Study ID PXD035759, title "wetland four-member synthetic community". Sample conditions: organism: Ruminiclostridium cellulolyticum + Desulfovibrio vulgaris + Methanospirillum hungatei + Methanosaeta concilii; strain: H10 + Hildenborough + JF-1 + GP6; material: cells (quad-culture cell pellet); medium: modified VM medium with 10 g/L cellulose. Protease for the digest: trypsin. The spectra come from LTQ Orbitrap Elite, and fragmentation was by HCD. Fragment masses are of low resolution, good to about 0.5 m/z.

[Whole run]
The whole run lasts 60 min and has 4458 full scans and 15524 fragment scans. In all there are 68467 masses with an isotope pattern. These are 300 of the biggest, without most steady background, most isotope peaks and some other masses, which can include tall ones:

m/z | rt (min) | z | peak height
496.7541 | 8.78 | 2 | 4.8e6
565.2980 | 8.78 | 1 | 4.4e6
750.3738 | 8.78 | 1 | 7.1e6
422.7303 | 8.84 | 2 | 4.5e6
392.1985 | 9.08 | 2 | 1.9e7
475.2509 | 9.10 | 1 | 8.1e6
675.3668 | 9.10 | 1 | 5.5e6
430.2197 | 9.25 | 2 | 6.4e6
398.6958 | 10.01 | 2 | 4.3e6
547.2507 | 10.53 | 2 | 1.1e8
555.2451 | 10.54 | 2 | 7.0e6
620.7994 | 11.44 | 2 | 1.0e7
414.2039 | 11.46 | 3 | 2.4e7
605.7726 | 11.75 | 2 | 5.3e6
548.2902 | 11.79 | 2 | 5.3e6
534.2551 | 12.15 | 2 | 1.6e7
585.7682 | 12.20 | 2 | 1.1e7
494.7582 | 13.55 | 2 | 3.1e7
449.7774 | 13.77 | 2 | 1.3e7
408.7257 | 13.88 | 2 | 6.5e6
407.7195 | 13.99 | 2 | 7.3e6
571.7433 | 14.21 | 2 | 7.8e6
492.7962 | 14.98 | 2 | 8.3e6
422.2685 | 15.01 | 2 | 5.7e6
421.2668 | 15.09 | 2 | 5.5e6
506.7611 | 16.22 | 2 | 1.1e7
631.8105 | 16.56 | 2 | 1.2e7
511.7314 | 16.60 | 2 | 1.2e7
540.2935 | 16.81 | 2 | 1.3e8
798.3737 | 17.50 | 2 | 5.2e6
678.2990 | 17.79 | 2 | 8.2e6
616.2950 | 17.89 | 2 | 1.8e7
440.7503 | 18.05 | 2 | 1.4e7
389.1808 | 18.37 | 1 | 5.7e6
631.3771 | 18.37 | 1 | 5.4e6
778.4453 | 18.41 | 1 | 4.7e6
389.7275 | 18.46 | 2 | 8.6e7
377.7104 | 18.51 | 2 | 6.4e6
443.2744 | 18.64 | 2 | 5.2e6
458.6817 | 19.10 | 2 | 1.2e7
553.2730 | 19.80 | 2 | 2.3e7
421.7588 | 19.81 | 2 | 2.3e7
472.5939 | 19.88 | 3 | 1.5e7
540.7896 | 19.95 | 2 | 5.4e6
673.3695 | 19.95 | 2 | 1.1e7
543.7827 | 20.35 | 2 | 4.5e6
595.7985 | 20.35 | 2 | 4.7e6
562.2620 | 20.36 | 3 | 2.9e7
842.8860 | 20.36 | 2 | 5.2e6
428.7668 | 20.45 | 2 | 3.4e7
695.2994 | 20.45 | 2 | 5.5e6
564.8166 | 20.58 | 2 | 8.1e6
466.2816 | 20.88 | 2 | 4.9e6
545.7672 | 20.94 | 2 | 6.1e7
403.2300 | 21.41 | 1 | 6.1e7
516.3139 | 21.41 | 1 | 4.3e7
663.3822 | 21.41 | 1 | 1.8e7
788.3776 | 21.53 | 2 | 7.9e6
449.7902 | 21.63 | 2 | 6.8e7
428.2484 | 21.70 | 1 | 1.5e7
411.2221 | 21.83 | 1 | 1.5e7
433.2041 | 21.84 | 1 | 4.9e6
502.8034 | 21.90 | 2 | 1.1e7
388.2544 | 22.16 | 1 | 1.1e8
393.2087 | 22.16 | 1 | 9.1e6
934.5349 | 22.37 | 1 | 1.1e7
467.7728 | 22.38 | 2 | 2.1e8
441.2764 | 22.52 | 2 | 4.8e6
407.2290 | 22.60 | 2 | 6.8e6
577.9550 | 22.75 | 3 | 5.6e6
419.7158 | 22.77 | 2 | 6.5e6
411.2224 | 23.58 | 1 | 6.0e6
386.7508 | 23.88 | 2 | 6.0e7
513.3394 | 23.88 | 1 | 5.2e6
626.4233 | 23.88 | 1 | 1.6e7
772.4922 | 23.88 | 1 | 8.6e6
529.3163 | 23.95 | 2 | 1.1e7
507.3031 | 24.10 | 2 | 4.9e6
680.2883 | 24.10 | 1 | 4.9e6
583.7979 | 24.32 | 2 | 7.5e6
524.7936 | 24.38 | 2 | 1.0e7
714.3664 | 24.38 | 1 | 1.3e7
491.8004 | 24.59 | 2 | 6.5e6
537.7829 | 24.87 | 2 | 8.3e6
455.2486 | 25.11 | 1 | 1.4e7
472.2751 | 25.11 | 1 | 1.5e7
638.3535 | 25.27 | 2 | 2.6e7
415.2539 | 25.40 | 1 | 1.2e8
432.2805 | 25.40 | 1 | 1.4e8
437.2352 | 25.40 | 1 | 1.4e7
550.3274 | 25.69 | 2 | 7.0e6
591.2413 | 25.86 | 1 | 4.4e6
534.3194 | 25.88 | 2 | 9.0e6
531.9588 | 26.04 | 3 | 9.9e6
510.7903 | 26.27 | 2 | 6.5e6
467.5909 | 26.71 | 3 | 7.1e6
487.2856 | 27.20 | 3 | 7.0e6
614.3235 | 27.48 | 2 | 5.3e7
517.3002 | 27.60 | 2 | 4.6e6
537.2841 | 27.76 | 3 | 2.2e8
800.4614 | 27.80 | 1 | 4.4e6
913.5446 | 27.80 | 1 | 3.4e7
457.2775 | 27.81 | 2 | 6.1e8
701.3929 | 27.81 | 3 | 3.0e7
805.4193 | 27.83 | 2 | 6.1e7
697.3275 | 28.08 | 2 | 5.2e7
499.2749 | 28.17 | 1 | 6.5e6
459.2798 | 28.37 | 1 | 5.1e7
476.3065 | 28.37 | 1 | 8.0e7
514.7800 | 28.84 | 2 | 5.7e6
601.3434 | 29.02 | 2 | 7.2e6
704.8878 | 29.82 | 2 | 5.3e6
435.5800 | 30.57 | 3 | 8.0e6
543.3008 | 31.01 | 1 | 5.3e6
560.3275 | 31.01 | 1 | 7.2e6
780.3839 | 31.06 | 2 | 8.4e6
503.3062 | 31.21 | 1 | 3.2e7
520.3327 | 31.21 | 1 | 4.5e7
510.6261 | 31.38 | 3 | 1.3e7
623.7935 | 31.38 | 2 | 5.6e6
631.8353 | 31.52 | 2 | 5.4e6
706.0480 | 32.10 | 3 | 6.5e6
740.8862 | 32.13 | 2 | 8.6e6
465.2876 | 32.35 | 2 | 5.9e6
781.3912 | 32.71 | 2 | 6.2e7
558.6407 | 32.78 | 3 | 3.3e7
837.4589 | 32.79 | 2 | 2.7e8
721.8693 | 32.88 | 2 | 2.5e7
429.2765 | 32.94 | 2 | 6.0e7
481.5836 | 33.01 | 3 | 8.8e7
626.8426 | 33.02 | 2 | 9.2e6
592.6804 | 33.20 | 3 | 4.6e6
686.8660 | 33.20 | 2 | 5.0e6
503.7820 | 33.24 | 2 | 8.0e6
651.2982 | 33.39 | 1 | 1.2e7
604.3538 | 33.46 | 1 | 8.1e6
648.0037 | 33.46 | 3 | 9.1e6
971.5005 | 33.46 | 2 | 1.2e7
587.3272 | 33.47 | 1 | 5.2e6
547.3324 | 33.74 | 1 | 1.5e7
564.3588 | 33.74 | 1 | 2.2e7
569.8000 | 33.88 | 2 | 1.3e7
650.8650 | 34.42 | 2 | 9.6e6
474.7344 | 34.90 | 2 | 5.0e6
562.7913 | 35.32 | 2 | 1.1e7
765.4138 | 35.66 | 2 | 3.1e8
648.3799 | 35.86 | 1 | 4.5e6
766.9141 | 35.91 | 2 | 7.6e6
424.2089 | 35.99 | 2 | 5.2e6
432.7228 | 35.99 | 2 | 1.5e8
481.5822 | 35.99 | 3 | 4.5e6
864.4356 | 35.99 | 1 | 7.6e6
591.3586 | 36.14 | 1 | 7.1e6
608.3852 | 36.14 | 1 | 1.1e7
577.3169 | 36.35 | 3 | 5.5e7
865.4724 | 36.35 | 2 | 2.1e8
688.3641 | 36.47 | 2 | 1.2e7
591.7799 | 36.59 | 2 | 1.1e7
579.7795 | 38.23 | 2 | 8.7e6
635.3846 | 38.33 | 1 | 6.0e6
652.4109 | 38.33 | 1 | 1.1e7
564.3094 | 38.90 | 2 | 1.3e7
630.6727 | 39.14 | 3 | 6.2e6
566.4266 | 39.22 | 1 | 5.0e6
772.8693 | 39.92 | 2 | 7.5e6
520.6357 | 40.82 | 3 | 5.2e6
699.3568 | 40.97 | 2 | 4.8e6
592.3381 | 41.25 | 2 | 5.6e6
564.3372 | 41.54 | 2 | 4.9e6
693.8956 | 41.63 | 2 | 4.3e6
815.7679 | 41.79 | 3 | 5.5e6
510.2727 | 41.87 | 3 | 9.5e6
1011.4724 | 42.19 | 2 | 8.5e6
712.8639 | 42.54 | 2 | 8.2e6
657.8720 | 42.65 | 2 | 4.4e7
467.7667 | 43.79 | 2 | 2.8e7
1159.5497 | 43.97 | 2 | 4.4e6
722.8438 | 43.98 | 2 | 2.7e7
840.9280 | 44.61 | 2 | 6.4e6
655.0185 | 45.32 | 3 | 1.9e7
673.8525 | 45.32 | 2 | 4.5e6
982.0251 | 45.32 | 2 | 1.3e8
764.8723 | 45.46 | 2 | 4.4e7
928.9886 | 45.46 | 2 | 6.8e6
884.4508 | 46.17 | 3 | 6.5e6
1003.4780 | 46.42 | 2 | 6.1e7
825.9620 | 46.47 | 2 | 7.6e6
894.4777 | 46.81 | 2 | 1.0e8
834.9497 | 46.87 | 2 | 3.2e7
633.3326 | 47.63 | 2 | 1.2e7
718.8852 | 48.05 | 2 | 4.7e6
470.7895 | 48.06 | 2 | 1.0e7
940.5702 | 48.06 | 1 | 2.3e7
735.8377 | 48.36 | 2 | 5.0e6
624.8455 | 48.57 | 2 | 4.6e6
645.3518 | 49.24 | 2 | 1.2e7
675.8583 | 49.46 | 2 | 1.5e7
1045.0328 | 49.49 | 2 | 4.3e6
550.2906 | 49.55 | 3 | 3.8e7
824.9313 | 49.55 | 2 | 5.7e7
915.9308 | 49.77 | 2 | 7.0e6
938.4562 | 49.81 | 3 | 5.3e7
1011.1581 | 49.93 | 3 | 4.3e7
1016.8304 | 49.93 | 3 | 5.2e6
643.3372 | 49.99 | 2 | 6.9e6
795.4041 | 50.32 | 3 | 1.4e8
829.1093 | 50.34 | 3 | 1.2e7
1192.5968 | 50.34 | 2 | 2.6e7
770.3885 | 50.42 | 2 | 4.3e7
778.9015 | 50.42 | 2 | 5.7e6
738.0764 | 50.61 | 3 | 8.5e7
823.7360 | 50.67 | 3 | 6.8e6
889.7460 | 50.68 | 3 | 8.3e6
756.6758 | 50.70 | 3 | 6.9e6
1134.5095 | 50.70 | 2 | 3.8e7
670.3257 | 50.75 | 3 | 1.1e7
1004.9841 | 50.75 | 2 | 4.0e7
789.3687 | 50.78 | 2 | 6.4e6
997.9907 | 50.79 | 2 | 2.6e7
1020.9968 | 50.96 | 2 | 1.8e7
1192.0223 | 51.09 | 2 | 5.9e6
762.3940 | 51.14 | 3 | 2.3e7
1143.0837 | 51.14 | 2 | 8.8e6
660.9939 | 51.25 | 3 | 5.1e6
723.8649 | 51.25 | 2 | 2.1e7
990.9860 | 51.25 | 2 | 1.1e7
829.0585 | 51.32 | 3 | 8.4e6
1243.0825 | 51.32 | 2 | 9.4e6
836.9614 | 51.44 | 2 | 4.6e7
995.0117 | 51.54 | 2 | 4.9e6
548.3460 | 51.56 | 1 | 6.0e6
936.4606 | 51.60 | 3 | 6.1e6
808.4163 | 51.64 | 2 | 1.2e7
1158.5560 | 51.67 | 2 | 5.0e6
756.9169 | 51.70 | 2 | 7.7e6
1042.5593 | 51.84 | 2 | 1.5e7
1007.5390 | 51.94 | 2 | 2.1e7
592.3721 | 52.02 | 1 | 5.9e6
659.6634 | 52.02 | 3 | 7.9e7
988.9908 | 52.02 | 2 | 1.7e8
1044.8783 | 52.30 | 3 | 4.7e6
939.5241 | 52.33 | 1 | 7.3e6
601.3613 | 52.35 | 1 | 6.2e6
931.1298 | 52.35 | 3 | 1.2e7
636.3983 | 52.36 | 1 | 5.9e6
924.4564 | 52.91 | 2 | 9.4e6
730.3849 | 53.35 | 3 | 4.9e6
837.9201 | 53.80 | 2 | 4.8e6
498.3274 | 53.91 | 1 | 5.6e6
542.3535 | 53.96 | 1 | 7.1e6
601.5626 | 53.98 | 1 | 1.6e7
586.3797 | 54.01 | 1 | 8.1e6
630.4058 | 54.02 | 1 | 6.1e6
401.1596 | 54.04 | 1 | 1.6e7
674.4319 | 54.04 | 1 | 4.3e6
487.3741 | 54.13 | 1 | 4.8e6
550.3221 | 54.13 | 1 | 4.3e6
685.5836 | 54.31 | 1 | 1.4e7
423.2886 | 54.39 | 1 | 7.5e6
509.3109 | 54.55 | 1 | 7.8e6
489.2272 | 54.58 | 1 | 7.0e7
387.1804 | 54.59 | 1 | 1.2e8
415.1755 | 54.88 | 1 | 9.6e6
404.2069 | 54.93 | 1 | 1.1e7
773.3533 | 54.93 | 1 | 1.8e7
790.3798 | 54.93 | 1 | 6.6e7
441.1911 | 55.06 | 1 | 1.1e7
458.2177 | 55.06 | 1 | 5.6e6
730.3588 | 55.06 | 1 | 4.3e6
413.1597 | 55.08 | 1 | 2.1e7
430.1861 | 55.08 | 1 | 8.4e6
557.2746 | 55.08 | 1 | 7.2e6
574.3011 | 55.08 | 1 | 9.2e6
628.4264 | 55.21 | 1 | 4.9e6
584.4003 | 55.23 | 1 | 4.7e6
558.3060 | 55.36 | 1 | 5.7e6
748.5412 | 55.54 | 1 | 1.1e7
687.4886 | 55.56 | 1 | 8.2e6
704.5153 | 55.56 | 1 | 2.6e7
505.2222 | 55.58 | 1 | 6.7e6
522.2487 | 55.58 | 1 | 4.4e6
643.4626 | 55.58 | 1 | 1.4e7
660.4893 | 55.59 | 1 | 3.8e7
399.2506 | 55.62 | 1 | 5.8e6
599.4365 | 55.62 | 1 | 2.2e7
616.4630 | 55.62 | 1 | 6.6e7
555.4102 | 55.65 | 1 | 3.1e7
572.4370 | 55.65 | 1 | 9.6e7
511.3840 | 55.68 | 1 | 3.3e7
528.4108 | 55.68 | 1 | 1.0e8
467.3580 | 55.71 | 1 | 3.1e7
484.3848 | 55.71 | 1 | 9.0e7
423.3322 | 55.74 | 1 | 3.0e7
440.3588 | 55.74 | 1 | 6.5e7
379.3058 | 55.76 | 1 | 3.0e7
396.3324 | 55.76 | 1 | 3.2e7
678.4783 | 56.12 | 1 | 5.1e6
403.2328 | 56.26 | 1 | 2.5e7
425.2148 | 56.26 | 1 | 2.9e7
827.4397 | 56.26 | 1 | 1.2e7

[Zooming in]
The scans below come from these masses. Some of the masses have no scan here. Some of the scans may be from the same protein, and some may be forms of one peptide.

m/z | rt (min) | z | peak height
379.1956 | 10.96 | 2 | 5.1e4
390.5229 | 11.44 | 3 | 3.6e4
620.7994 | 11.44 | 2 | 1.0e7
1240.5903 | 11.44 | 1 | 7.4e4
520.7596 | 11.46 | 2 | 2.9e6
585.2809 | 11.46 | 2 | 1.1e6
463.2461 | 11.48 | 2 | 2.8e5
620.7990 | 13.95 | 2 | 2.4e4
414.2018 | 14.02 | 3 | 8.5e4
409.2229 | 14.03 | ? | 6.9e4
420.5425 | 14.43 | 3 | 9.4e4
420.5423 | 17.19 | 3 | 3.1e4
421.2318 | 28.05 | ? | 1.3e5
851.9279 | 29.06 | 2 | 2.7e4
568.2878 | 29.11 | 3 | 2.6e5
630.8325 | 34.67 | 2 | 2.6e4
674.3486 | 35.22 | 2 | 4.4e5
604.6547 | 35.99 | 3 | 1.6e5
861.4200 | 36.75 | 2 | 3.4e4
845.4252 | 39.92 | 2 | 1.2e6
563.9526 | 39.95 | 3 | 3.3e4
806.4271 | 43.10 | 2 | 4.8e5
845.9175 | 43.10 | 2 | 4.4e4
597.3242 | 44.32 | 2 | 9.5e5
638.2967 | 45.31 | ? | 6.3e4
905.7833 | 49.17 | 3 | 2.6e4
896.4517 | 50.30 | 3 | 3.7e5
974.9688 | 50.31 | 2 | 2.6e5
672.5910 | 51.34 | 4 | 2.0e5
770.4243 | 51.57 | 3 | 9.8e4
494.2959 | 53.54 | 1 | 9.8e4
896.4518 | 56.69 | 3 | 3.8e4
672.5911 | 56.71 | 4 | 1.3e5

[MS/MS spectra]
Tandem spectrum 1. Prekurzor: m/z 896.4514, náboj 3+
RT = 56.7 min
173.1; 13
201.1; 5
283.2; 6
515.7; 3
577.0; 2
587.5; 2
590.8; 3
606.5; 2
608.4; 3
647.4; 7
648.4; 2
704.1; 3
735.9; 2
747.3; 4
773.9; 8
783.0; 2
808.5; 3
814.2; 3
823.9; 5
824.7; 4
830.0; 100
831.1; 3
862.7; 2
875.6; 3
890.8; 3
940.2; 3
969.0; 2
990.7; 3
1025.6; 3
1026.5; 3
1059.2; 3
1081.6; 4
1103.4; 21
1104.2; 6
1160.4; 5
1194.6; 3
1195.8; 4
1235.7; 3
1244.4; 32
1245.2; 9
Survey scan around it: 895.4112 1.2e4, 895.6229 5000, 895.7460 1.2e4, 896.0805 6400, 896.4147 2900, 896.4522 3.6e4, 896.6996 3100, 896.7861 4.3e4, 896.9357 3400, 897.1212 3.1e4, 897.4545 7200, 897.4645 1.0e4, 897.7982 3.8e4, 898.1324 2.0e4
Peak identities: 830.0: y23³⁺, 1244.4: y23²⁺, 1103.4: y20²⁺, 173.1: a2, 773.9: y21³⁺, 1160.4: y21²⁺, 201.1: b2, 1195.8: y22²⁺, 1081.6: y11, 940.2: y17²⁺, 608.4: y6, 814.2: y15²⁺, 1194.6: y12, 808.5: y8, 990.7: y18²⁺
Ranking:
  TVPANPQTHDRYIISADAEGLFSGK [90%]
Source protein: Major tropism determinant N-terminal domain-containing protein (Ccel_1095, B8HZV4)

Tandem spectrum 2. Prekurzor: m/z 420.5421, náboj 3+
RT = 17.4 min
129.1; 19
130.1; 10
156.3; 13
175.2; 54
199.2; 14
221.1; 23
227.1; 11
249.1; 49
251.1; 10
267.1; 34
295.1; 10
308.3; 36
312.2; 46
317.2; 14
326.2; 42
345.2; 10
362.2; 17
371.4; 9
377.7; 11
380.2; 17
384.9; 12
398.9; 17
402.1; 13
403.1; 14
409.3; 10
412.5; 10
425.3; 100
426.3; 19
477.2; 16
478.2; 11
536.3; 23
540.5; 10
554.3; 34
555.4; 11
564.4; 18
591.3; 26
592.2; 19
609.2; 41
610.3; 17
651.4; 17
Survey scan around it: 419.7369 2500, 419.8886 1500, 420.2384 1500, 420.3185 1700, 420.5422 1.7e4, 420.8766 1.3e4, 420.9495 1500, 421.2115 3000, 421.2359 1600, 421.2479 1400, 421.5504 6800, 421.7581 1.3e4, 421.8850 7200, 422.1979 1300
Peak identities: 425.3: y3, 175.2: y1, 249.1: b2-H2O, 312.2: y2, 326.2: y5²⁺, 609.2: b5, 267.1: b2, 554.3: y4, 591.3: b5-H2O, 426.3: y3 13C, 651.4: y5, 610.3: b5 13C, 362.2: b3-H2O, 380.2: b3, 477.2: b4-H2O, 555.4: y4 13C, 295.1: y2-NH3, 409.3: b7-H2O²⁺
Ranking:
  EHIDNPEIHR [99%]
Source protein: Major tropism determinant N-terminal domain-containing protein (Ccel_1095, B8HZV4)

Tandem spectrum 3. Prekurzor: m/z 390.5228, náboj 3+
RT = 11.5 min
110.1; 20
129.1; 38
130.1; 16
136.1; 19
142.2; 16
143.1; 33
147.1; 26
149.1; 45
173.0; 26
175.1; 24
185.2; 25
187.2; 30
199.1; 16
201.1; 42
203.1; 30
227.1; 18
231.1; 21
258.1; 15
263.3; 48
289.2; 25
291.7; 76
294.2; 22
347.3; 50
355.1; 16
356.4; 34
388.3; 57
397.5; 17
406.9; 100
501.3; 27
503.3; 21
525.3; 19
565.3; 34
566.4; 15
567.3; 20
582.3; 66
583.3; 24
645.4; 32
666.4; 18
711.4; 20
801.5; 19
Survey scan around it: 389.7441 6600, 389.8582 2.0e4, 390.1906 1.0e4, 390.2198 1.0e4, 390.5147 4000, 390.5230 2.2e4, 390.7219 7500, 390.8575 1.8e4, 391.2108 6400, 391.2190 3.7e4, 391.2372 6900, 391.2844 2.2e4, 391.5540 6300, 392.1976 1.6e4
Peak identities: 406.9: y7²⁺, 291.7: y5²⁺, 582.3: y5, 388.3: y3, 263.3: y4²⁺, 356.4: y6²⁺, 645.4: b6, 289.2: y2, 583.3: y5 13C, 175.1: y1, 711.4: y6, 110.1: H immonium, 525.3: y4, 227.1: b2-H2O
Ranking:
  EDITEGHVNR [99%]
Source protein: Major tropism determinant N-terminal domain-containing protein (Ccel_1095, B8HZV4)

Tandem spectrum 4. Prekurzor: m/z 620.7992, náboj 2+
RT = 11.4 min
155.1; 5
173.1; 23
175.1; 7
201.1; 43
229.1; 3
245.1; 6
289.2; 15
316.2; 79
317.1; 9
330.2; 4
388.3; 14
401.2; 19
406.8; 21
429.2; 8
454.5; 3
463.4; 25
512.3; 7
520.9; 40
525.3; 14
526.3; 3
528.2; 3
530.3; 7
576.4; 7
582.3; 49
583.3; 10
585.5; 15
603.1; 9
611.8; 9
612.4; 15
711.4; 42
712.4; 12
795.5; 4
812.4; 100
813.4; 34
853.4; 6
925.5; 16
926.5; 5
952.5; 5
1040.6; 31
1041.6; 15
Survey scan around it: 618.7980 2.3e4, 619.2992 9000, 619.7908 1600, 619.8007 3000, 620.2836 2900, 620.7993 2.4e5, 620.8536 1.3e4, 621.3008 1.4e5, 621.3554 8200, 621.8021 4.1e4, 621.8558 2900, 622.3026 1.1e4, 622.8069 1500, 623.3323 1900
Relative to scan 3, the neutral mass is about 71.04 Da heavier. The two peak together, so the shorter may have broken off the longer in the ion source. Recurring here: that scan's y1, y2, y3, y4, y5, y6 and y7²⁺.
Peak identities: 812.4: y7, 316.2: b3, 582.3: y5, 201.1: b2, 711.4: y6, 520.9: y9²⁺, 813.4: y7 13C, 1040.6: y9, 463.4: y8²⁺, 173.1: a2, 406.8: y7²⁺, 401.2: a4, 925.5: y8, 1041.6: y9 13C, 289.2: y2, 585.5: y10²⁺, 388.3: y3, 525.3: y4, 712.4: y6 13C, 583.3: y5 13C, 611.8: precursor-H2O²⁺, 429.2: b4, 530.3: b5, 175.1: y1, 512.3: b5-H2O, 576.4: y10-H2O²⁺, 853.4: b8, 926.5: y8 13C, 952.5: b9, 795.5: y7-NH3, 454.5: y8-H2O²⁺, 526.3: y4 13C
Ranking:
  AEDITEGHVNR [99%]
Source protein: Major tropism determinant N-terminal domain-containing protein (Ccel_1095, B8HZV4)

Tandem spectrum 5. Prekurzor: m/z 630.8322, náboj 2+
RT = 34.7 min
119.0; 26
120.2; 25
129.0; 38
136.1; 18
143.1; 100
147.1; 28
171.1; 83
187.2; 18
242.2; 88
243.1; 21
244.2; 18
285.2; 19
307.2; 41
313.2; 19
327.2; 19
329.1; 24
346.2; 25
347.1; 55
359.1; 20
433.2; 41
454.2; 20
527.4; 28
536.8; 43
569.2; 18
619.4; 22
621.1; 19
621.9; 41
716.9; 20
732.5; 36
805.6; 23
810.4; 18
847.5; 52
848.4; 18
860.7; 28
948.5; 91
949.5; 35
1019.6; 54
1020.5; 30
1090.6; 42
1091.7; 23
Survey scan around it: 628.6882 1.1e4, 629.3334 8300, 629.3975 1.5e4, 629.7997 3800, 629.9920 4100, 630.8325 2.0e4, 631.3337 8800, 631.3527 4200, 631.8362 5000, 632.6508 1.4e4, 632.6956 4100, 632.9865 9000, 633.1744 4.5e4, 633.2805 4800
Peak identities: 143.1: a2, 948.5: y8, 242.2: b3, 171.1: b2, 1019.6: y9, 847.5: y7, 1090.6: y10, 621.9: precursor-H2O²⁺, 433.2: y4, 129.0: y1-H2O, 732.5: y6, 949.5: y8 13C, 1020.5: y9 13C, 147.1: y1, 346.2: y3, 329.1: y3-NH3, 1091.7: y10 13C, 619.4: y5, 285.2: a4, 313.2: b4, 810.4: b8-H2O, 848.4: y7 13C
Ranking:
  GLAATDLWSAQK [99%]
Source protein: Major tropism determinant N-terminal domain-containing protein (Ccel_1095, B8HZV4)

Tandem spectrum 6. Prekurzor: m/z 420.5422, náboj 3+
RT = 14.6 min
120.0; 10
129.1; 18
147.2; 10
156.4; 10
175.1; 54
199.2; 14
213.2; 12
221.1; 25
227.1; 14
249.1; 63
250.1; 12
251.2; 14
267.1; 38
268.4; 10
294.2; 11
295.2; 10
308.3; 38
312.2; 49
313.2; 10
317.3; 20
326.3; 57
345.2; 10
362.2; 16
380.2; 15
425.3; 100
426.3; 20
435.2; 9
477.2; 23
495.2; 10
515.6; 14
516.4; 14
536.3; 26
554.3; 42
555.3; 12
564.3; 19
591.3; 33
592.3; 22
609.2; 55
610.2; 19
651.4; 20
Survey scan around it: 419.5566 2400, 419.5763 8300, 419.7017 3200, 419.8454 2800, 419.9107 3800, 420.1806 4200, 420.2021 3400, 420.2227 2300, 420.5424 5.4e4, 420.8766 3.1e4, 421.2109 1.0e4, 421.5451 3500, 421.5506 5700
The same precursor as scan 2, but 3 min earlier. Shared peaks include that scan's b3, b5, y1, y2, y3, y4, y5 and y5²⁺.
Peak identities: 425.3: y3, 249.1: b2-H2O, 326.3: y5²⁺, 609.2: b5, 175.1: y1, 312.2: y2, 554.3: y4, 267.1: b2, 591.3: b5-H2O, 536.3: y4-H2O, 477.2: b4-H2O, 426.3: y3 13C, 651.4: y5, 610.2: b5 13C, 362.2: b3-H2O, 380.2: b3, 213.2: y3²⁺, 555.3: y4 13C, 294.2: y2-H2O or y7³⁺, 495.2: b4
Ranking:
  EHIDNPEIHR [99%]
Source protein: Major tropism determinant N-terminal domain-containing protein (Ccel_1095, B8HZV4)

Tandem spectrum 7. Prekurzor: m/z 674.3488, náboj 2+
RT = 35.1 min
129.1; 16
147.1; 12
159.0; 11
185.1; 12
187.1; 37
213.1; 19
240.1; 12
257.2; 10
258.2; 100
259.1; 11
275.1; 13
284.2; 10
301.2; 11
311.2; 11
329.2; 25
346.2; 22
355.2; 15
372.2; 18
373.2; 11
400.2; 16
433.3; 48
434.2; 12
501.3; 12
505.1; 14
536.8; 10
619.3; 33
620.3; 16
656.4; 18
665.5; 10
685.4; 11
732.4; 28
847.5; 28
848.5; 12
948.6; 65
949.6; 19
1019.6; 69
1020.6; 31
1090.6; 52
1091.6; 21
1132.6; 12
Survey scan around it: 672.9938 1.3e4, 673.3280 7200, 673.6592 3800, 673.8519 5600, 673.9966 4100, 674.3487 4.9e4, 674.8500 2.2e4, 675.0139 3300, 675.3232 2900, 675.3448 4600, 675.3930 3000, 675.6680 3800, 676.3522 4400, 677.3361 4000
Relative to scan 5, the neutral mass is about 87.03 Da heavier. Shared peaks include that scan's y3, y4, y5, y6, y7, y8, y9 and y10. Shifted by that mass: scan 5's b2 to 258.2 (b3 here), b3 to 329.2 (b4 here), b4 to 400.2 (b5 here).
Peak identities: 258.2: b3, 1019.6: y9, 948.6: y8, 1090.6: y10, 433.3: y4, 619.3: y5, 1020.6: y9 13C, 847.5: y7, 732.4: y6, 329.2: b4, 346.2: y3, 1091.6: y10 13C, 949.6: y8 13C, 372.2: a5, 400.2: b5, 129.1: y1-H2O, 620.3: y5 13C, 275.1: y2, 147.1: y1, 501.3: b6, 434.2: y4 13C, 848.5: y7 13C, 240.1: b3-H2O, 311.2: b4-H2O, 301.2: a4, 159.0: W immonium, 536.8: y10-H2O²⁺, 257.2: y2-H2O, 665.5: precursor-H2O²⁺
Ranking:
  SGLAATDLWSAQK [99%]
Source protein: Major tropism determinant N-terminal domain-containing protein (Ccel_1095, B8HZV4)

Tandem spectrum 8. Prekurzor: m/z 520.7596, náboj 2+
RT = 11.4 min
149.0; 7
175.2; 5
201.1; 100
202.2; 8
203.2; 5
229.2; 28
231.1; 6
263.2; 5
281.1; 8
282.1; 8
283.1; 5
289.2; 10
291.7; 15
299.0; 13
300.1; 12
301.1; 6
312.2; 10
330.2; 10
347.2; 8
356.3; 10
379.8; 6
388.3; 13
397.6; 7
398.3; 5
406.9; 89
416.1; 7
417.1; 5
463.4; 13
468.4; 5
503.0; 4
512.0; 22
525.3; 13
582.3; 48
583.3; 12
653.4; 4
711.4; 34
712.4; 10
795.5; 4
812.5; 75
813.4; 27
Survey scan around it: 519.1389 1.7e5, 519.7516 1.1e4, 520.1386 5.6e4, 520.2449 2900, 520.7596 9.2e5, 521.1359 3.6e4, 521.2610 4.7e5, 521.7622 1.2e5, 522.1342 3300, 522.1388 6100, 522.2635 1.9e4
Relative to scan 3, the neutral mass is about 129.04 Da lighter. The two peak together, so the shorter may have broken off the longer in the ion source. Shared peaks include that scan's y3, y4, y4²⁺, y5, y5²⁺, y6, y6²⁺ and y7²⁺.
Peak identities: 201.1: a2, 406.9: y7²⁺, 812.5: y7, 582.3: y5, 711.4: y6, 229.2: b2, 813.4: y7 13C, 512.0: precursor-H2O²⁺, 291.7: y5²⁺, 388.3: y3, 463.4: y8²⁺, 525.3: y4, 583.3: y5 13C, 289.2: y2, 712.4: y6 13C, 330.2: b3, 312.2: b3-H2O, 356.3: y6²⁺, 347.2: y6-H2O²⁺, 175.2: y1, 263.2: y4²⁺, 795.5: y7-NH3, 653.4: b6
Ranking:
  DITEGHVNR [99%]
Source protein: Major tropism determinant N-terminal domain-containing protein (Ccel_1095, B8HZV4)

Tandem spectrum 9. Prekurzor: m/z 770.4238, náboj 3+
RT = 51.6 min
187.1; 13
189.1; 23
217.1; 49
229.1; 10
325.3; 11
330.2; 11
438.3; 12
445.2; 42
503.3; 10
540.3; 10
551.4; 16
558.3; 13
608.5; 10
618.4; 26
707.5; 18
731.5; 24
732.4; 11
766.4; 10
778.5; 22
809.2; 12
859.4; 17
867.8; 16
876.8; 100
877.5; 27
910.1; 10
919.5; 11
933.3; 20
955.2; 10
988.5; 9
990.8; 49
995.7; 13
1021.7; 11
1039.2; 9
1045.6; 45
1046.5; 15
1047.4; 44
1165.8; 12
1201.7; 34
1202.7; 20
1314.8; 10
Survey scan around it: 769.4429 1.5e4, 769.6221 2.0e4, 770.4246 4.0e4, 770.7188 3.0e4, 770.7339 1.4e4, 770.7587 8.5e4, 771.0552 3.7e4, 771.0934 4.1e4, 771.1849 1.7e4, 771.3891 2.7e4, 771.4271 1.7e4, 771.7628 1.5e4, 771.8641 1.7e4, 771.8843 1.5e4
Peak identities: 876.8: y16²⁺, 990.8: y18²⁺, 217.1: b2, 1045.6: y9, 1047.4: y19²⁺, 445.2: b4, 1201.7: y11, 618.4: y5, 731.5: y6, 189.1: a2, 778.5: y14²⁺, 933.3: y17²⁺, 1202.7: y11 13C, 859.4: y7, 1046.5: y9 13C, 558.3: b5, 995.7: b9, 1165.8: b11, 330.2: b3, 732.4: y6 13C, 503.3: y4, 1314.8: y12, 540.3: b5-H2O, 988.5: y8
Ranking:
  SELDIPVKLIGVGEQLDDLQK [99%]
Source protein: Signal recognition particle receptor FtsY (ftsY, B8I7R9)

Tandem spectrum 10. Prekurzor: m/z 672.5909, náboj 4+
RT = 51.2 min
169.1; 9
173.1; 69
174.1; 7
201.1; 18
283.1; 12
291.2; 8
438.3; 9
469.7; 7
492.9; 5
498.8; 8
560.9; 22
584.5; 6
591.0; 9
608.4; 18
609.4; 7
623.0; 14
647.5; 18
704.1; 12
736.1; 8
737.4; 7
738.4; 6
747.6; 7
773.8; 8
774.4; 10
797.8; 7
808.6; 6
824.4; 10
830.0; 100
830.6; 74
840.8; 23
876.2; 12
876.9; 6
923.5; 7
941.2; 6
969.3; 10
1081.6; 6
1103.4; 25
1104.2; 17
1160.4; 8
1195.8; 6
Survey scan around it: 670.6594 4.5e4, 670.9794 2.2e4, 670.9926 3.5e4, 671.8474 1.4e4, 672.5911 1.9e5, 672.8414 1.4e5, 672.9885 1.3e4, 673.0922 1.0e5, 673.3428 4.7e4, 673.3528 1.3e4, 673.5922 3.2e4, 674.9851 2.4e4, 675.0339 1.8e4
Same neutral mass as scan 1, in a different charge state, but 6 min earlier. Shared peaks include that scan's y6, y8, y11, y20²⁺, y21²⁺, y21³⁺, y22²⁺ and y23³⁺.
Peak identities: 830.0: y23³⁺, 173.1: a2, 1103.4: y20²⁺, 608.4: y6, 201.1: b2, 438.3: y4, 736.1: y14²⁺, 1160.4: y21²⁺, 498.8: b13³⁺, 773.8: y21³⁺, 291.2: y3, 797.8: y22³⁺, 747.6: b13²⁺, 923.5: y9, 737.4: y7, 1081.6: y11, 808.6: y8, 1195.8: y22²⁺
Ranking:
  TVPANPQTHDRYIISADAEGLFSGK [99%]
Source protein: Major tropism determinant N-terminal domain-containing protein (Ccel_1095, B8HZV4)

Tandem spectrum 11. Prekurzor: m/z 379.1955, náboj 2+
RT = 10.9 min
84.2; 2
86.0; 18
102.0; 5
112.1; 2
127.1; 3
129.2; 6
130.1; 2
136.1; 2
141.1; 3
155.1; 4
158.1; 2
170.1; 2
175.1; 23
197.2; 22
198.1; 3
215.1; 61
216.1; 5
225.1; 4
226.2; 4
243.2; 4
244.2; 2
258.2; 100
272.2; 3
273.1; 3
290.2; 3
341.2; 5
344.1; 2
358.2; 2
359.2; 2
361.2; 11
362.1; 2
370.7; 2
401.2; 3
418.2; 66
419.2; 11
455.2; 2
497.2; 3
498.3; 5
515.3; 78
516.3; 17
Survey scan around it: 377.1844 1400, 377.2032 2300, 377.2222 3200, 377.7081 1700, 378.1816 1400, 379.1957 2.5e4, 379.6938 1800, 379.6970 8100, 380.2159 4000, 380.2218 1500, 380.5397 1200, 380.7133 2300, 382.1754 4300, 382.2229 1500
Peak identities: 258.2: y5²⁺, 515.3: y5, 418.2: y4, 215.1: a2, 175.1: y1, 86.0: L/I immonium, 516.3: y5 13C, 361.2: y3, 419.2: y4 13C, 102.0: a1, 498.3: y5-NH3, 225.1: b2-H2O, 243.2: b2, 272.2: y2-H2O, 290.2: y2, 497.2: y5-H2O, 401.2: y4-NH3, 362.1: y3 13C
Ranking:
  ELPGADR [99%]
Source protein: Signal recognition particle receptor FtsY (ftsY, B8I7R9)

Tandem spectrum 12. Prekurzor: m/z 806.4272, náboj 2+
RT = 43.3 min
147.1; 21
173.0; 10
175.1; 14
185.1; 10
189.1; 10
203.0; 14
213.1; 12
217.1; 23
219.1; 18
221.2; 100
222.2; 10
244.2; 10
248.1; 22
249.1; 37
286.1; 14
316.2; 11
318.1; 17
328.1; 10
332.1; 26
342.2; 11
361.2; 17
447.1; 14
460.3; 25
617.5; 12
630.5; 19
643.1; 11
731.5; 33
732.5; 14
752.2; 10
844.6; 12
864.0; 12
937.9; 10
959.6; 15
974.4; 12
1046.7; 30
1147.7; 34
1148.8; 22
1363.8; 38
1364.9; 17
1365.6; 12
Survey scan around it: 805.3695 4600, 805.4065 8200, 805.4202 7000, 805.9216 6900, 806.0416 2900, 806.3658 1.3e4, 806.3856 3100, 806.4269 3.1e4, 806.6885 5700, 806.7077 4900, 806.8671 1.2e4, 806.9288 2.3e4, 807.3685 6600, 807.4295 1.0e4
Peak identities: 221.2: a2, 1363.8: y13, 249.1: b2, 1147.7: y11, 731.5: y7, 1046.7: y10, 460.3: y4, 248.1: y2, 1148.8: y11 13C, 147.1: y1, 630.5: y6, 318.1: b3-H2O, 1364.9: y13 13C, 361.2: y3, 959.6: y9, 732.5: y7 13C, 447.1: b4-H2O, 844.6: y8
Ranking:
  TFSETSDITGIVLTK [99%]
Source protein: Signal recognition particle receptor FtsY (ftsY, B8I7R9)

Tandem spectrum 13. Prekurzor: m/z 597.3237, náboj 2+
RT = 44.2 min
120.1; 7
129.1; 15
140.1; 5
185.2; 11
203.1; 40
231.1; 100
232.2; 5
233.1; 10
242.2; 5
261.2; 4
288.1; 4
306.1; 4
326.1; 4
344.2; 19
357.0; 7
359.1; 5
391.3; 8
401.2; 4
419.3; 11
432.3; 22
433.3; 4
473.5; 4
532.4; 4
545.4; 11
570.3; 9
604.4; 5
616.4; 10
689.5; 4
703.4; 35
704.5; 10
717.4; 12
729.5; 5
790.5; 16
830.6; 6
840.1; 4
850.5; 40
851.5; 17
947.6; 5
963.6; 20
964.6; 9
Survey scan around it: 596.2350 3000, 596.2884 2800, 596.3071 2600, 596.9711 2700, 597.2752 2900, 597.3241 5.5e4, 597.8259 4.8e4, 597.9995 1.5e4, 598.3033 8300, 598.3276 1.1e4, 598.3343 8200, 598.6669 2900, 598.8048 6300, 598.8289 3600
Peak identities: 231.1: b2, 203.1: a2, 850.5: y8, 703.4: y7, 432.3: y4, 963.6: y9, 344.2: b3, 851.5: y8 13C, 545.4: y5, 616.4: y6, 704.5: y7 13C, 964.6: y9 13C, 120.1: F immonium, 947.6: b9, 433.3: y4 13C, 326.1: b3-H2O
Ranking:
  TEIFSAIKGLD [99%]
Source protein: Major tropism determinant N-terminal domain-containing protein (Ccel_1095, B8HZV4)

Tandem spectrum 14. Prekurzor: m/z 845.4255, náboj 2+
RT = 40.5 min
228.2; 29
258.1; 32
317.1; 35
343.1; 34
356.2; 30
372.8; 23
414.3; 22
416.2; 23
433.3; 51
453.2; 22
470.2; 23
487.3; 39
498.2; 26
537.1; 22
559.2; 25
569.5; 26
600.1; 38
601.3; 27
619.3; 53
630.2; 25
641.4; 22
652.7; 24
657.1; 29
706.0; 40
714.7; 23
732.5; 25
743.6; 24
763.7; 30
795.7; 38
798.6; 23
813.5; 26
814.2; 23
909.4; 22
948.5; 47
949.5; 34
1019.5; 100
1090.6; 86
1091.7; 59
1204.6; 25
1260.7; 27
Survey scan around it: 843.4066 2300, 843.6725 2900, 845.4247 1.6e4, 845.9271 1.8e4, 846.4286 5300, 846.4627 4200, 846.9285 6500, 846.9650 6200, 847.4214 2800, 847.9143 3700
Against scan 7, the neutral mass is about 342.15 Da heavier. Shared peaks include scan 7's y4, y5, y6, y8, y9 and y10.
Peak identities: 1019.5: y9, 1090.6: y10, 1091.7: y10 13C, 619.3: y5, 433.3: y4, 948.5: y8, 487.3: b5, 343.1: b3, 949.5: y8 13C, 228.2: b2, 601.3: y5-H2O, 1260.7: y12, 732.5: y6, 470.2: b5-NH3, 416.2: y4-NH3
Ranking:
  INDSGLAATDLWSAQK [99%]
Source protein: Major tropism determinant N-terminal domain-containing protein (Ccel_1095, B8HZV4)

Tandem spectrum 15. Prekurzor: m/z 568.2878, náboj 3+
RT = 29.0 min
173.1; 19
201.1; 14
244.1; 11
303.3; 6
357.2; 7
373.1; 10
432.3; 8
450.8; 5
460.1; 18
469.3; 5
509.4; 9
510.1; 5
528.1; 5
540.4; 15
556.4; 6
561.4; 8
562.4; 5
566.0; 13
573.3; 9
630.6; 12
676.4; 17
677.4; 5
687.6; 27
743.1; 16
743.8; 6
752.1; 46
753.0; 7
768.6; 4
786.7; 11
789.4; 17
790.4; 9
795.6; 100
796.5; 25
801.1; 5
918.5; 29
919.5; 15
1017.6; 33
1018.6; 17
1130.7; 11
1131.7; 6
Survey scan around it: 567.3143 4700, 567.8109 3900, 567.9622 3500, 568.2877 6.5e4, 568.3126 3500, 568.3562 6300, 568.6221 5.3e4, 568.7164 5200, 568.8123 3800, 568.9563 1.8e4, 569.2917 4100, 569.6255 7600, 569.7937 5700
Peak identities: 795.6: y13²⁺, 752.1: y12²⁺, 1017.6: y8, 918.5: y7, 687.6: y11²⁺, 173.1: a2, 460.1: y7²⁺, 676.4: y5, 789.4: y6, 1018.6: y8 13C, 743.1: y12-H2O²⁺, 919.5: y7 13C, 201.1: b2, 566.0: y9²⁺, 630.6: y10²⁺, 1130.7: y9, 790.4: y6 13C, 509.4: y8²⁺, 573.3: b5, 432.3: y3, 561.4: y4, 1131.7: y9 13C, 303.3: y2, 450.8: y7-H2O²⁺, 677.4: y5 13C
Ranking:
  LSENEIVELDEERK [99%]
Source protein: Band 7 protein (Ccel_1361, B8I1B7)

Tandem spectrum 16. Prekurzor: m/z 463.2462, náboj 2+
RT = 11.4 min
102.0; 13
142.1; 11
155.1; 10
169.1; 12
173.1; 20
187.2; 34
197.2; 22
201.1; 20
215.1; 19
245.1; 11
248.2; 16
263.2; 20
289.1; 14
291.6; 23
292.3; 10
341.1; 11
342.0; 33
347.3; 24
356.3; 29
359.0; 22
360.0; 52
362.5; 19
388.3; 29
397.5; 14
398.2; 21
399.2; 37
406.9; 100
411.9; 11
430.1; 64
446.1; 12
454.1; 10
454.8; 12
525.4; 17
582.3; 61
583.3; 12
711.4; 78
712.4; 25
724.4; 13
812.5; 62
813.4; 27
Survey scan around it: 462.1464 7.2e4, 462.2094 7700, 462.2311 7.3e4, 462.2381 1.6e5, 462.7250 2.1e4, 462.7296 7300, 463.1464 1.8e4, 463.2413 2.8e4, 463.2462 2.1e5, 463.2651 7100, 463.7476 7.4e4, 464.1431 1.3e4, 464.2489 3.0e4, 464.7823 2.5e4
Relative to scan 8, this peptide measures about 115.03 Da lighter. The two peak together, so the shorter may have broken off the longer in the ion source. Recurring here: that scan's y4, y4²⁺, y5, y5²⁺, y6, y6²⁺, y7 and y7²⁺. Moved by the same mass: scan 8's b3 to 215.1 (b2 here).
Peak identities: 406.9: y7²⁺, 711.4: y6, 812.5: y7, 582.3: y5, 187.2: a2, 388.3: y3, 356.3: y6²⁺, 813.4: y7 13C, 712.4: y6 13C, 291.6: y5²⁺, 197.2: b2-H2O, 263.2: y4²⁺, 215.1: b2, 525.4: y4, 289.1: y2, 583.3: y5 13C
Ranking:
  ITEGHVNR [99%]
Source protein: Major tropism determinant N-terminal domain-containing protein (Ccel_1095, B8HZV4)

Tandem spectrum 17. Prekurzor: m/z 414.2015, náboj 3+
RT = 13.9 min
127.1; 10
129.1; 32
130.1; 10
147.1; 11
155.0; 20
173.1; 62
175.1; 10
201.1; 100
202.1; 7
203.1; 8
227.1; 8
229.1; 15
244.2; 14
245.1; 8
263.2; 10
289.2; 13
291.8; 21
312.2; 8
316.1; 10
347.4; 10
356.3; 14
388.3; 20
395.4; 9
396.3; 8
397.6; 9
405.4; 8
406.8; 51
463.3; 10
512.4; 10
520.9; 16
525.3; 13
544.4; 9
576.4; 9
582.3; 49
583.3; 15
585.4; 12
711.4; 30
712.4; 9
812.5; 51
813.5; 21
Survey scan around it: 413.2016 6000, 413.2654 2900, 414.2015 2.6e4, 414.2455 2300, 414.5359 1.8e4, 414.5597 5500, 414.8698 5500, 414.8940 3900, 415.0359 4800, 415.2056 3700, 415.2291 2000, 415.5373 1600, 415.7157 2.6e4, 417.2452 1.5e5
The same neutral mass as scan 4, in a different charge state, but 3 min later. Shared peaks include that scan's y4, y5, y6, y7, y7²⁺, y8²⁺, y9²⁺ and y10²⁺.
Peak identities: 201.1: b2, 173.1: a2, 812.5: y7, 406.8: y7²⁺, 582.3: y5, 711.4: y6, 291.8: y5²⁺, 813.5: y7 13C, 388.3: y3, 520.9: y9²⁺, 583.3: y5 13C, 356.3: y6²⁺, 289.2: y2, 525.3: y4, 585.4: y10²⁺, 316.1: b3, 263.2: y4²⁺, 175.1: y1, 463.3: y8²⁺, 712.4: y6 13C, 576.4: y10-H2O²⁺
Ranking:
  AEDITEGHVNR [99%]
Source protein: Major tropism determinant N-terminal domain-containing protein (Ccel_1095, B8HZV4)

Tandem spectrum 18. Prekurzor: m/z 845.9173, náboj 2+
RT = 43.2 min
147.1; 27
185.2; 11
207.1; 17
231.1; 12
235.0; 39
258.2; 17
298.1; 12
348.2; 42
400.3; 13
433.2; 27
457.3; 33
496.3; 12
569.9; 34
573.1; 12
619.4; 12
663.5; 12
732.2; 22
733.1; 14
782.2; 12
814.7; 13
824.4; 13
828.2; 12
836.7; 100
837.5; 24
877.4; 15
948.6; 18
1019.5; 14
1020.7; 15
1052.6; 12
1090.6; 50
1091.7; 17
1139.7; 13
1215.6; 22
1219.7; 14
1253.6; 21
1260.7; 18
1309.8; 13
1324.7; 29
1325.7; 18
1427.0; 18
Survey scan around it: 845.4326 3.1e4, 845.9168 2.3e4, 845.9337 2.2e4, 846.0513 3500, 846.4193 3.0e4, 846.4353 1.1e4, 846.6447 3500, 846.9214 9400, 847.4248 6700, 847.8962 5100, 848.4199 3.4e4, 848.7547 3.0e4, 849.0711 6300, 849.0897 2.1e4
Against scan 14, the neutral mass is about 0.98 Da heavier. The peaks in common include that scan's y4, y5, y8, y9, y10 and y12.
Peak identities: 836.7: precursor-H2O²⁺, 1090.6: y10, 147.1: y1, 433.2: y4, 732.2: y6 or y14²⁺, 1260.7: y12, 948.6: y8, 258.2: y2-NH3, 1091.7: y10 13C, 1019.5: y9, 619.4: y5
Ranking:
  IN[Deamidated]DSGLAATDLWSAQK [95%]
Source protein: Major tropism determinant N-terminal domain-containing protein (Ccel_1095, B8HZV4)

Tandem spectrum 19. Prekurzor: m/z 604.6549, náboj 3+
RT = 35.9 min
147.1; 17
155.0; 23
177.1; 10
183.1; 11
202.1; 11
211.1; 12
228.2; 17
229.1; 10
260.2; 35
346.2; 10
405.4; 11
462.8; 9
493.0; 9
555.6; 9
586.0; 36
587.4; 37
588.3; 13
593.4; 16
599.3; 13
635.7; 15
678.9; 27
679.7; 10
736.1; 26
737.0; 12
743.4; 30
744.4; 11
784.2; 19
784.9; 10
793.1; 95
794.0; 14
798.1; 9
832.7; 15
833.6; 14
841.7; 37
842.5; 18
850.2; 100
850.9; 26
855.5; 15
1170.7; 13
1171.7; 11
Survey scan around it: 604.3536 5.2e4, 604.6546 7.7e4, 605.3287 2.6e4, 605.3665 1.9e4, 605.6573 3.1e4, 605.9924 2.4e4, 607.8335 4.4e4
Peak identities: 850.2: y16²⁺, 793.1: y15²⁺, 586.0: y11²⁺, 260.2: y2, 743.4: y7, 678.9: y13²⁺, 736.1: y14²⁺, 147.1: y1, 228.2: b2, 635.7: y12²⁺, 1170.7: y11, 211.1: b2-NH3, 744.4: y7 13C, 1171.7: y11 13C, 493.0: y9²⁺
Ranking:
  INNNSVGELKGTLD[Dehydrated]DIK [35%]
  INNNSVGELKGTLDD[Dehydrated]IK [35%]
  INNNSVGELKGT[Dehydrated]LDDIK [10%]
Source protein: Major tropism determinant N-terminal domain-containing protein (Ccel_1095, B8HZV4)

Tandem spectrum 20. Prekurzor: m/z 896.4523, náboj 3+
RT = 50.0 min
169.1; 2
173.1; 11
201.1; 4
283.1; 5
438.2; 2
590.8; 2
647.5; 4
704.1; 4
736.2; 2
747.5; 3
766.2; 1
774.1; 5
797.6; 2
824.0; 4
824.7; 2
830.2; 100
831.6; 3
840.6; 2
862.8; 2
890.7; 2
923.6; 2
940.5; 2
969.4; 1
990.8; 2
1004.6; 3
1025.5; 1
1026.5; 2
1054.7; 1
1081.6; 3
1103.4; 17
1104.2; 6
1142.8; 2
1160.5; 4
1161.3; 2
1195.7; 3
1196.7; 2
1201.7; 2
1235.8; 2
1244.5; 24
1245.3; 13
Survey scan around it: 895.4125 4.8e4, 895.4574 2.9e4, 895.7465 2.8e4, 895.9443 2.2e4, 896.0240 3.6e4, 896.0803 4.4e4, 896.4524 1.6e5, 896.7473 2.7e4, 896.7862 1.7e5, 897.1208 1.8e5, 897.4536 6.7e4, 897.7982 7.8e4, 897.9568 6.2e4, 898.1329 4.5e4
Same neutral mass as scan 10, at another charge. The peaks in common include scan 10's b2, b13²⁺, y11, y20²⁺, y21²⁺, y22²⁺ and y23³⁺.
Peak identities: 830.2: y23³⁺, 1244.5: y23²⁺, 1103.4: y20²⁺, 173.1: a2, 1160.5: y21²⁺, 201.1: b2, 1195.7: y22²⁺, 1081.6: y11, 747.5: b13²⁺, 890.7: precursor-H2O³⁺, 990.8: y18²⁺
Ranking:
  TVPANPQTHDRYIISADAEGLFSGK [99%]
Source protein: Major tropism determinant N-terminal domain-containing protein (Ccel_1095, B8HZV4)

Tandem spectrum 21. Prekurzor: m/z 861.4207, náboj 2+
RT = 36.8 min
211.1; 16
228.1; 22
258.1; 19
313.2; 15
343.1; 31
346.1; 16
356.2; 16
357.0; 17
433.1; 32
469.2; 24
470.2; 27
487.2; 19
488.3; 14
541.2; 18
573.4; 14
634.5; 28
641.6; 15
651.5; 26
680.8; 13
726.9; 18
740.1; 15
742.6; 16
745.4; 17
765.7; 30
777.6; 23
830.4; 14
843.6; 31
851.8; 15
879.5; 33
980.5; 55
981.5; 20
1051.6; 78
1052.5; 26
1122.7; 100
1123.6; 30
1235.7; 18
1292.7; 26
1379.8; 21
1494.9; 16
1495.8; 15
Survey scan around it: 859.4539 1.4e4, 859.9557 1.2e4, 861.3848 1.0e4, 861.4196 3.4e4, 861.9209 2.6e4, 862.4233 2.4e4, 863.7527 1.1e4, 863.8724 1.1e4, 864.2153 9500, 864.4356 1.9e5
Relative to scan 14, this peptide measures about 31.99 Da heavier. Recurring here: scan 14's b2, b3, b5 and y4. Shifted by that mass: scan 14's y5 to 651.5, y8 to 980.5, y9 to 1051.6, y10 to 1122.7, y12 to 1292.7.
Peak identities: 1122.7: y10, 1051.6: y9, 980.5: y8, 879.5: y7, 433.1: y4, 843.6: b9, 343.1: b3, 1123.6: y10 13C, 634.5: y5-NH3, 470.2: b5-NH3, 1052.5: y9 13C, 651.5: y5, 1292.7: y12, 469.2: b5-H2O, 228.1: b2, 1379.8: y13, 981.5: y8 13C, 258.1: y2-NH3, 487.2: b5, 1235.7: y11, 1494.9: y14, 742.6: b8, 211.1: b2-NH3, 346.1: y3, 1495.8: y14 13C
Ranking:
  INDSGLAATDLW[Dioxidation]SAQK [90%]
Source protein: Major tropism determinant N-terminal domain-containing protein (Ccel_1095, B8HZV4)

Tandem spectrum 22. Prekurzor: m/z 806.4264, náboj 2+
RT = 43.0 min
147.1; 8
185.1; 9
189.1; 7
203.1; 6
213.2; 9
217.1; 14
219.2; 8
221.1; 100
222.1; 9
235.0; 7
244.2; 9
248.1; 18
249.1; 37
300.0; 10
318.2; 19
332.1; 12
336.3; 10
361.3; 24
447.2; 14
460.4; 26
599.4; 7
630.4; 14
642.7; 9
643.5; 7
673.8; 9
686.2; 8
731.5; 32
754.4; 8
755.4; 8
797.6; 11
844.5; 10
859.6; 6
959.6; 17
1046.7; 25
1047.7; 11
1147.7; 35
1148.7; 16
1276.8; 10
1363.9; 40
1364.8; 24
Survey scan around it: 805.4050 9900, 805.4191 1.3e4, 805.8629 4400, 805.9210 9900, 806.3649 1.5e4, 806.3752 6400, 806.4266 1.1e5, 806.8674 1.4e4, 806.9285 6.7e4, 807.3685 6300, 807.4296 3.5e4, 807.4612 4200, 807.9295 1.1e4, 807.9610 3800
Same precursor as scan 12 and at about the same time. The peaks in common include scan 12's y4, y6, y7, y8, y9, y10, y11 and y13.
Peak identities: 221.1: a2, 1363.9: y13, 249.1: b2, 1147.7: y11, 731.5: y7, 460.4: y4, 1046.7: y10, 361.3: y3, 318.2: b3-H2O, 248.1: y2, 959.6: y9, 1148.7: y11 13C, 447.2: b4-H2O, 630.4: y6, 1047.7: y10 13C, 797.6: precursor-H2O²⁺, 1276.8: y12, 844.5: y8, 336.3: b3, 147.1: y1
Ranking:
  TFSETSDITGIVLTK [99%]
Source protein: Signal recognition particle receptor FtsY (ftsY, B8I7R9)

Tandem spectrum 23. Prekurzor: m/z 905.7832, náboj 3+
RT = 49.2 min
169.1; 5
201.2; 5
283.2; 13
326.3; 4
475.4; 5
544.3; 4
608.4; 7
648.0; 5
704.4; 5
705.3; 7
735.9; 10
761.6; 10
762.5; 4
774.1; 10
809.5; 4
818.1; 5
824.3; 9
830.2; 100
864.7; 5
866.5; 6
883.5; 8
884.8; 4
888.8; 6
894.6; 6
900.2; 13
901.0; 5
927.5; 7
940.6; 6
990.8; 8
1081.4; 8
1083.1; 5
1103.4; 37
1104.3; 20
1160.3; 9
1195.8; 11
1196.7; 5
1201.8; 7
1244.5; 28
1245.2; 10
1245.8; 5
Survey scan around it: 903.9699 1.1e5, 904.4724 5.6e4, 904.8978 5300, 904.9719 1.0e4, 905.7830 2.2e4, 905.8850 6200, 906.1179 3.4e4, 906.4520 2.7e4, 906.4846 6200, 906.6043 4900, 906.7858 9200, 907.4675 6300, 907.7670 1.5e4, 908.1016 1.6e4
Peak identities: 830.2: y23³⁺, 1103.4: y20²⁺, 1244.5: y23²⁺, 1195.8: y22²⁺, 761.6: b13²⁺, 735.9: y14²⁺ or y20³⁺, 774.1: y21³⁺, 1160.3: y21²⁺, 1081.4: y11, 990.8: y18²⁺, 1245.8: b11, 1083.1: b20²⁺, 818.1: b14²⁺, 201.2: a2, 326.3: b3
Ranking:
  [Formyl]-TVPANPQTHDRYIISADAEGLFSGK [35%]
Source protein: Major tropism determinant N-terminal domain-containing protein (Ccel_1095, B8HZV4), if the peptide is right

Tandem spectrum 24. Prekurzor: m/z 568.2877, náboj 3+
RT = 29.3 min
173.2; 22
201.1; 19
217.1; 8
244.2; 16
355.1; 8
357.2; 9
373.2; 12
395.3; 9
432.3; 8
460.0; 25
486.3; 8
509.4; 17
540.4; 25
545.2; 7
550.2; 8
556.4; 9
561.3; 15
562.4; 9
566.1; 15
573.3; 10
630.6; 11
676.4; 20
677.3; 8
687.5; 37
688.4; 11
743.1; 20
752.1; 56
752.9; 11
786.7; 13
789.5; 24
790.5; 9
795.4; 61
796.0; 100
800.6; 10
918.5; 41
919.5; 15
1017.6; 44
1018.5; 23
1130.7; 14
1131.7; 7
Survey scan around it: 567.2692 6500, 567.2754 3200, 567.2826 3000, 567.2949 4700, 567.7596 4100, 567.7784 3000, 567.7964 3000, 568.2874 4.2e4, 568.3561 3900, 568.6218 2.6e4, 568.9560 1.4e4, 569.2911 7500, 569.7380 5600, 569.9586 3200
The same precursor as scan 15 and at about the same time. Shared peaks include that scan's y8, y8²⁺, y9, y9²⁺, y10²⁺, y11²⁺, y12²⁺ and y13²⁺.
Peak identities: 795.4: y13²⁺, 752.1: y12²⁺, 1017.6: y8, 918.5: y7, 687.5: y11²⁺, 460.0: y7²⁺, 789.5: y6, 1018.5: y8 13C, 173.2: a2, 743.1: y12-H2O²⁺, 676.4: y5, 201.1: b2, 509.4: y8²⁺, 566.1: y9²⁺, 919.5: y7 13C, 561.3: y4, 1130.7: y9, 630.6: y10²⁺, 573.3: b5, 395.3: y6²⁺, 790.5: y6 13C, 432.3: y3, 677.3: y5 13C, 545.2: a5, 1131.7: y9 13C
Ranking:
  LSENEIVELDEERK [99%]
Source protein: Band 7 protein (Ccel_1361, B8I1B7)

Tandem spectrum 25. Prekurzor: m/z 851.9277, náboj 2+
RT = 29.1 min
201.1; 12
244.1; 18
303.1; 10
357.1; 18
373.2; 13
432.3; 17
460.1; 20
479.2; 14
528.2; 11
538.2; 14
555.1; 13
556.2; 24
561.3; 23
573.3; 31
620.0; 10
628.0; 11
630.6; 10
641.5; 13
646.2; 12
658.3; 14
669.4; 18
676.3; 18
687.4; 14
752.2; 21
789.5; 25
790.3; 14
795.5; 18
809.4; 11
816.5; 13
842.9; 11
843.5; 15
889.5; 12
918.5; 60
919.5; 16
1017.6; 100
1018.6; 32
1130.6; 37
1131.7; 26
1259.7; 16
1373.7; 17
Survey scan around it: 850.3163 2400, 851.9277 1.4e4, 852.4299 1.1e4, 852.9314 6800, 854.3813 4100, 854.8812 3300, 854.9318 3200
The same neutral mass as scan 24, in a different charge state and at about the same time. The peaks in common include that scan's y7, y7²⁺, y8, y9, y10²⁺, y11²⁺, y12²⁺ and y13²⁺.
Peak identities: 1017.6: y8, 918.5: y7, 1130.6: y9, 1018.6: y8 13C, 573.3: b5, 1131.7: y9 13C, 789.5: y6, 556.2: b5-NH3, 561.3: y4, 752.2: y12²⁺, 460.1: y7²⁺, 676.3: y5, 795.5: y13²⁺, 669.4: b6-NH3, 432.3: y3, 1373.7: y11, 919.5: y7 13C, 1259.7: y10, 687.4: y11²⁺, 790.3: y6 13C, 201.1: b2, 842.9: precursor-H2O²⁺, 630.6: y10²⁺
Ranking:
  LSENEIVELDEERK [99%]
Source protein: Band 7 protein (Ccel_1361, B8I1B7)

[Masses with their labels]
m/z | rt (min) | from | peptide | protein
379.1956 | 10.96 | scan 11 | ELPGADR | ftsY
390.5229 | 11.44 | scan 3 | EDITEGHVNR | Major tropism determinant N-terminal domain-containing protein (B8HZV4)
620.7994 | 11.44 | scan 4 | AEDITEGHVNR | Major tropism determinant N-terminal domain-containing protein (B8HZV4)
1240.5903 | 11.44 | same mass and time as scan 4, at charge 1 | AEDITEGHVNR | Major tropism determinant N-terminal domain-containing protein (B8HZV4)
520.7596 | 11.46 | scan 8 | DITEGHVNR | Major tropism determinant N-terminal domain-containing protein (B8HZV4)
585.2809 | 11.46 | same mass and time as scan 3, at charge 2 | EDITEGHVNR | Major tropism determinant N-terminal domain-containing protein (B8HZV4)
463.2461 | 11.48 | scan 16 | ITEGHVNR | Major tropism determinant N-terminal domain-containing protein (B8HZV4)
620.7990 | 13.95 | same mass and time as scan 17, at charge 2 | AEDITEGHVNR | Major tropism determinant N-terminal domain-containing protein (B8HZV4)
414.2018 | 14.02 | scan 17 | AEDITEGHVNR | Major tropism determinant N-terminal domain-containing protein (B8HZV4)
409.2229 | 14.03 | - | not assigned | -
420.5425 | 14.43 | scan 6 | EHIDNPEIHR | Major tropism determinant N-terminal domain-containing protein (B8HZV4)
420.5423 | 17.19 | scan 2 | EHIDNPEIHR | Major tropism determinant N-terminal domain-containing protein (B8HZV4)
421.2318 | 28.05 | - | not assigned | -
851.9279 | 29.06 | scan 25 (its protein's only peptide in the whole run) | LSENEIVELDEERK | Band 7 protein (B8I1B7) (rests on one peptide)
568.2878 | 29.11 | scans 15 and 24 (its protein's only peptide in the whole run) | LSENEIVELDEERK | Band 7 protein (B8I1B7) (rests on one peptide)
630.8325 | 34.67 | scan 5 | GLAATDLWSAQK | Major tropism determinant N-terminal domain-containing protein (B8HZV4)
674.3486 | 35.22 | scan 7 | SGLAATDLWSAQK | Major tropism determinant N-terminal domain-containing protein (B8HZV4)
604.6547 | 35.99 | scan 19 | INNNSVGELKGTLD[Dehydrated]DIK (site uncertain) | Major tropism determinant N-terminal domain-containing protein (B8HZV4)
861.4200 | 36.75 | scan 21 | INDSGLAATDLW[Dioxidation]SAQK | Major tropism determinant N-terminal domain-containing protein (B8HZV4)
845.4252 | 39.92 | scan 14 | INDSGLAATDLWSAQK | Major tropism determinant N-terminal domain-containing protein (B8HZV4)
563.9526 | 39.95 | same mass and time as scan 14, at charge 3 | INDSGLAATDLWSAQK | Major tropism determinant N-terminal domain-containing protein (B8HZV4)
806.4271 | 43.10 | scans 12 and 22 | TFSETSDITGIVLTK | ftsY
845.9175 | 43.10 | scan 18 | IN[Deamidated]DSGLAATDLWSAQK | Major tropism determinant N-terminal domain-containing protein (B8HZV4)
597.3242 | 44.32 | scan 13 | TEIFSAIKGLD | Major tropism determinant N-terminal domain-containing protein (B8HZV4)
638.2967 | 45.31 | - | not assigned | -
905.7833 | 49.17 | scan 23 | [Formyl]-TVPANPQTHDRYIISADAEGLFSGK (only a guess) | Major tropism determinant N-terminal domain-containing protein (B8HZV4), if the peptide is right
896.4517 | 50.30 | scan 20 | TVPANPQTHDRYIISADAEGLFSGK | Major tropism determinant N-terminal domain-containing protein (B8HZV4)
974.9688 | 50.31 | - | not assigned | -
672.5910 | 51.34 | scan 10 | TVPANPQTHDRYIISADAEGLFSGK | Major tropism determinant N-terminal domain-containing protein (B8HZV4)
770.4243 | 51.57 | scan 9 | SELDIPVKLIGVGEQLDDLQK | ftsY
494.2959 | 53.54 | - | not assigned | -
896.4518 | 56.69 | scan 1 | TVPANPQTHDRYIISADAEGLFSGK | Major tropism determinant N-terminal domain-containing protein (B8HZV4)
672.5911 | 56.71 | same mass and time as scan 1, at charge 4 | TVPANPQTHDRYIISADAEGLFSGK | Major tropism determinant N-terminal domain-containing protein (B8HZV4)

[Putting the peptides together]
- Scans 1, 2, 3, 4, 5, 6, 7, 8, 10, 13, 14, 16, 17, 18, 19, 20 and 21: 11 peptides of Major tropism determinant N-terminal domain-containing protein (Ccel_1095, B8HZV4). These scans cover residues 89-105, 115-125, 140-149, 151-166, 169-179 and 191-215 of its 341 residues. Scan 23 may belong here too.
- Scans 9, 11, 12 and 22: 3 peptides of Signal recognition particle receptor FtsY (ftsY, B8I7R9). These scans cover residues 215-221, 241-255 and 270-290 of its 302 residues.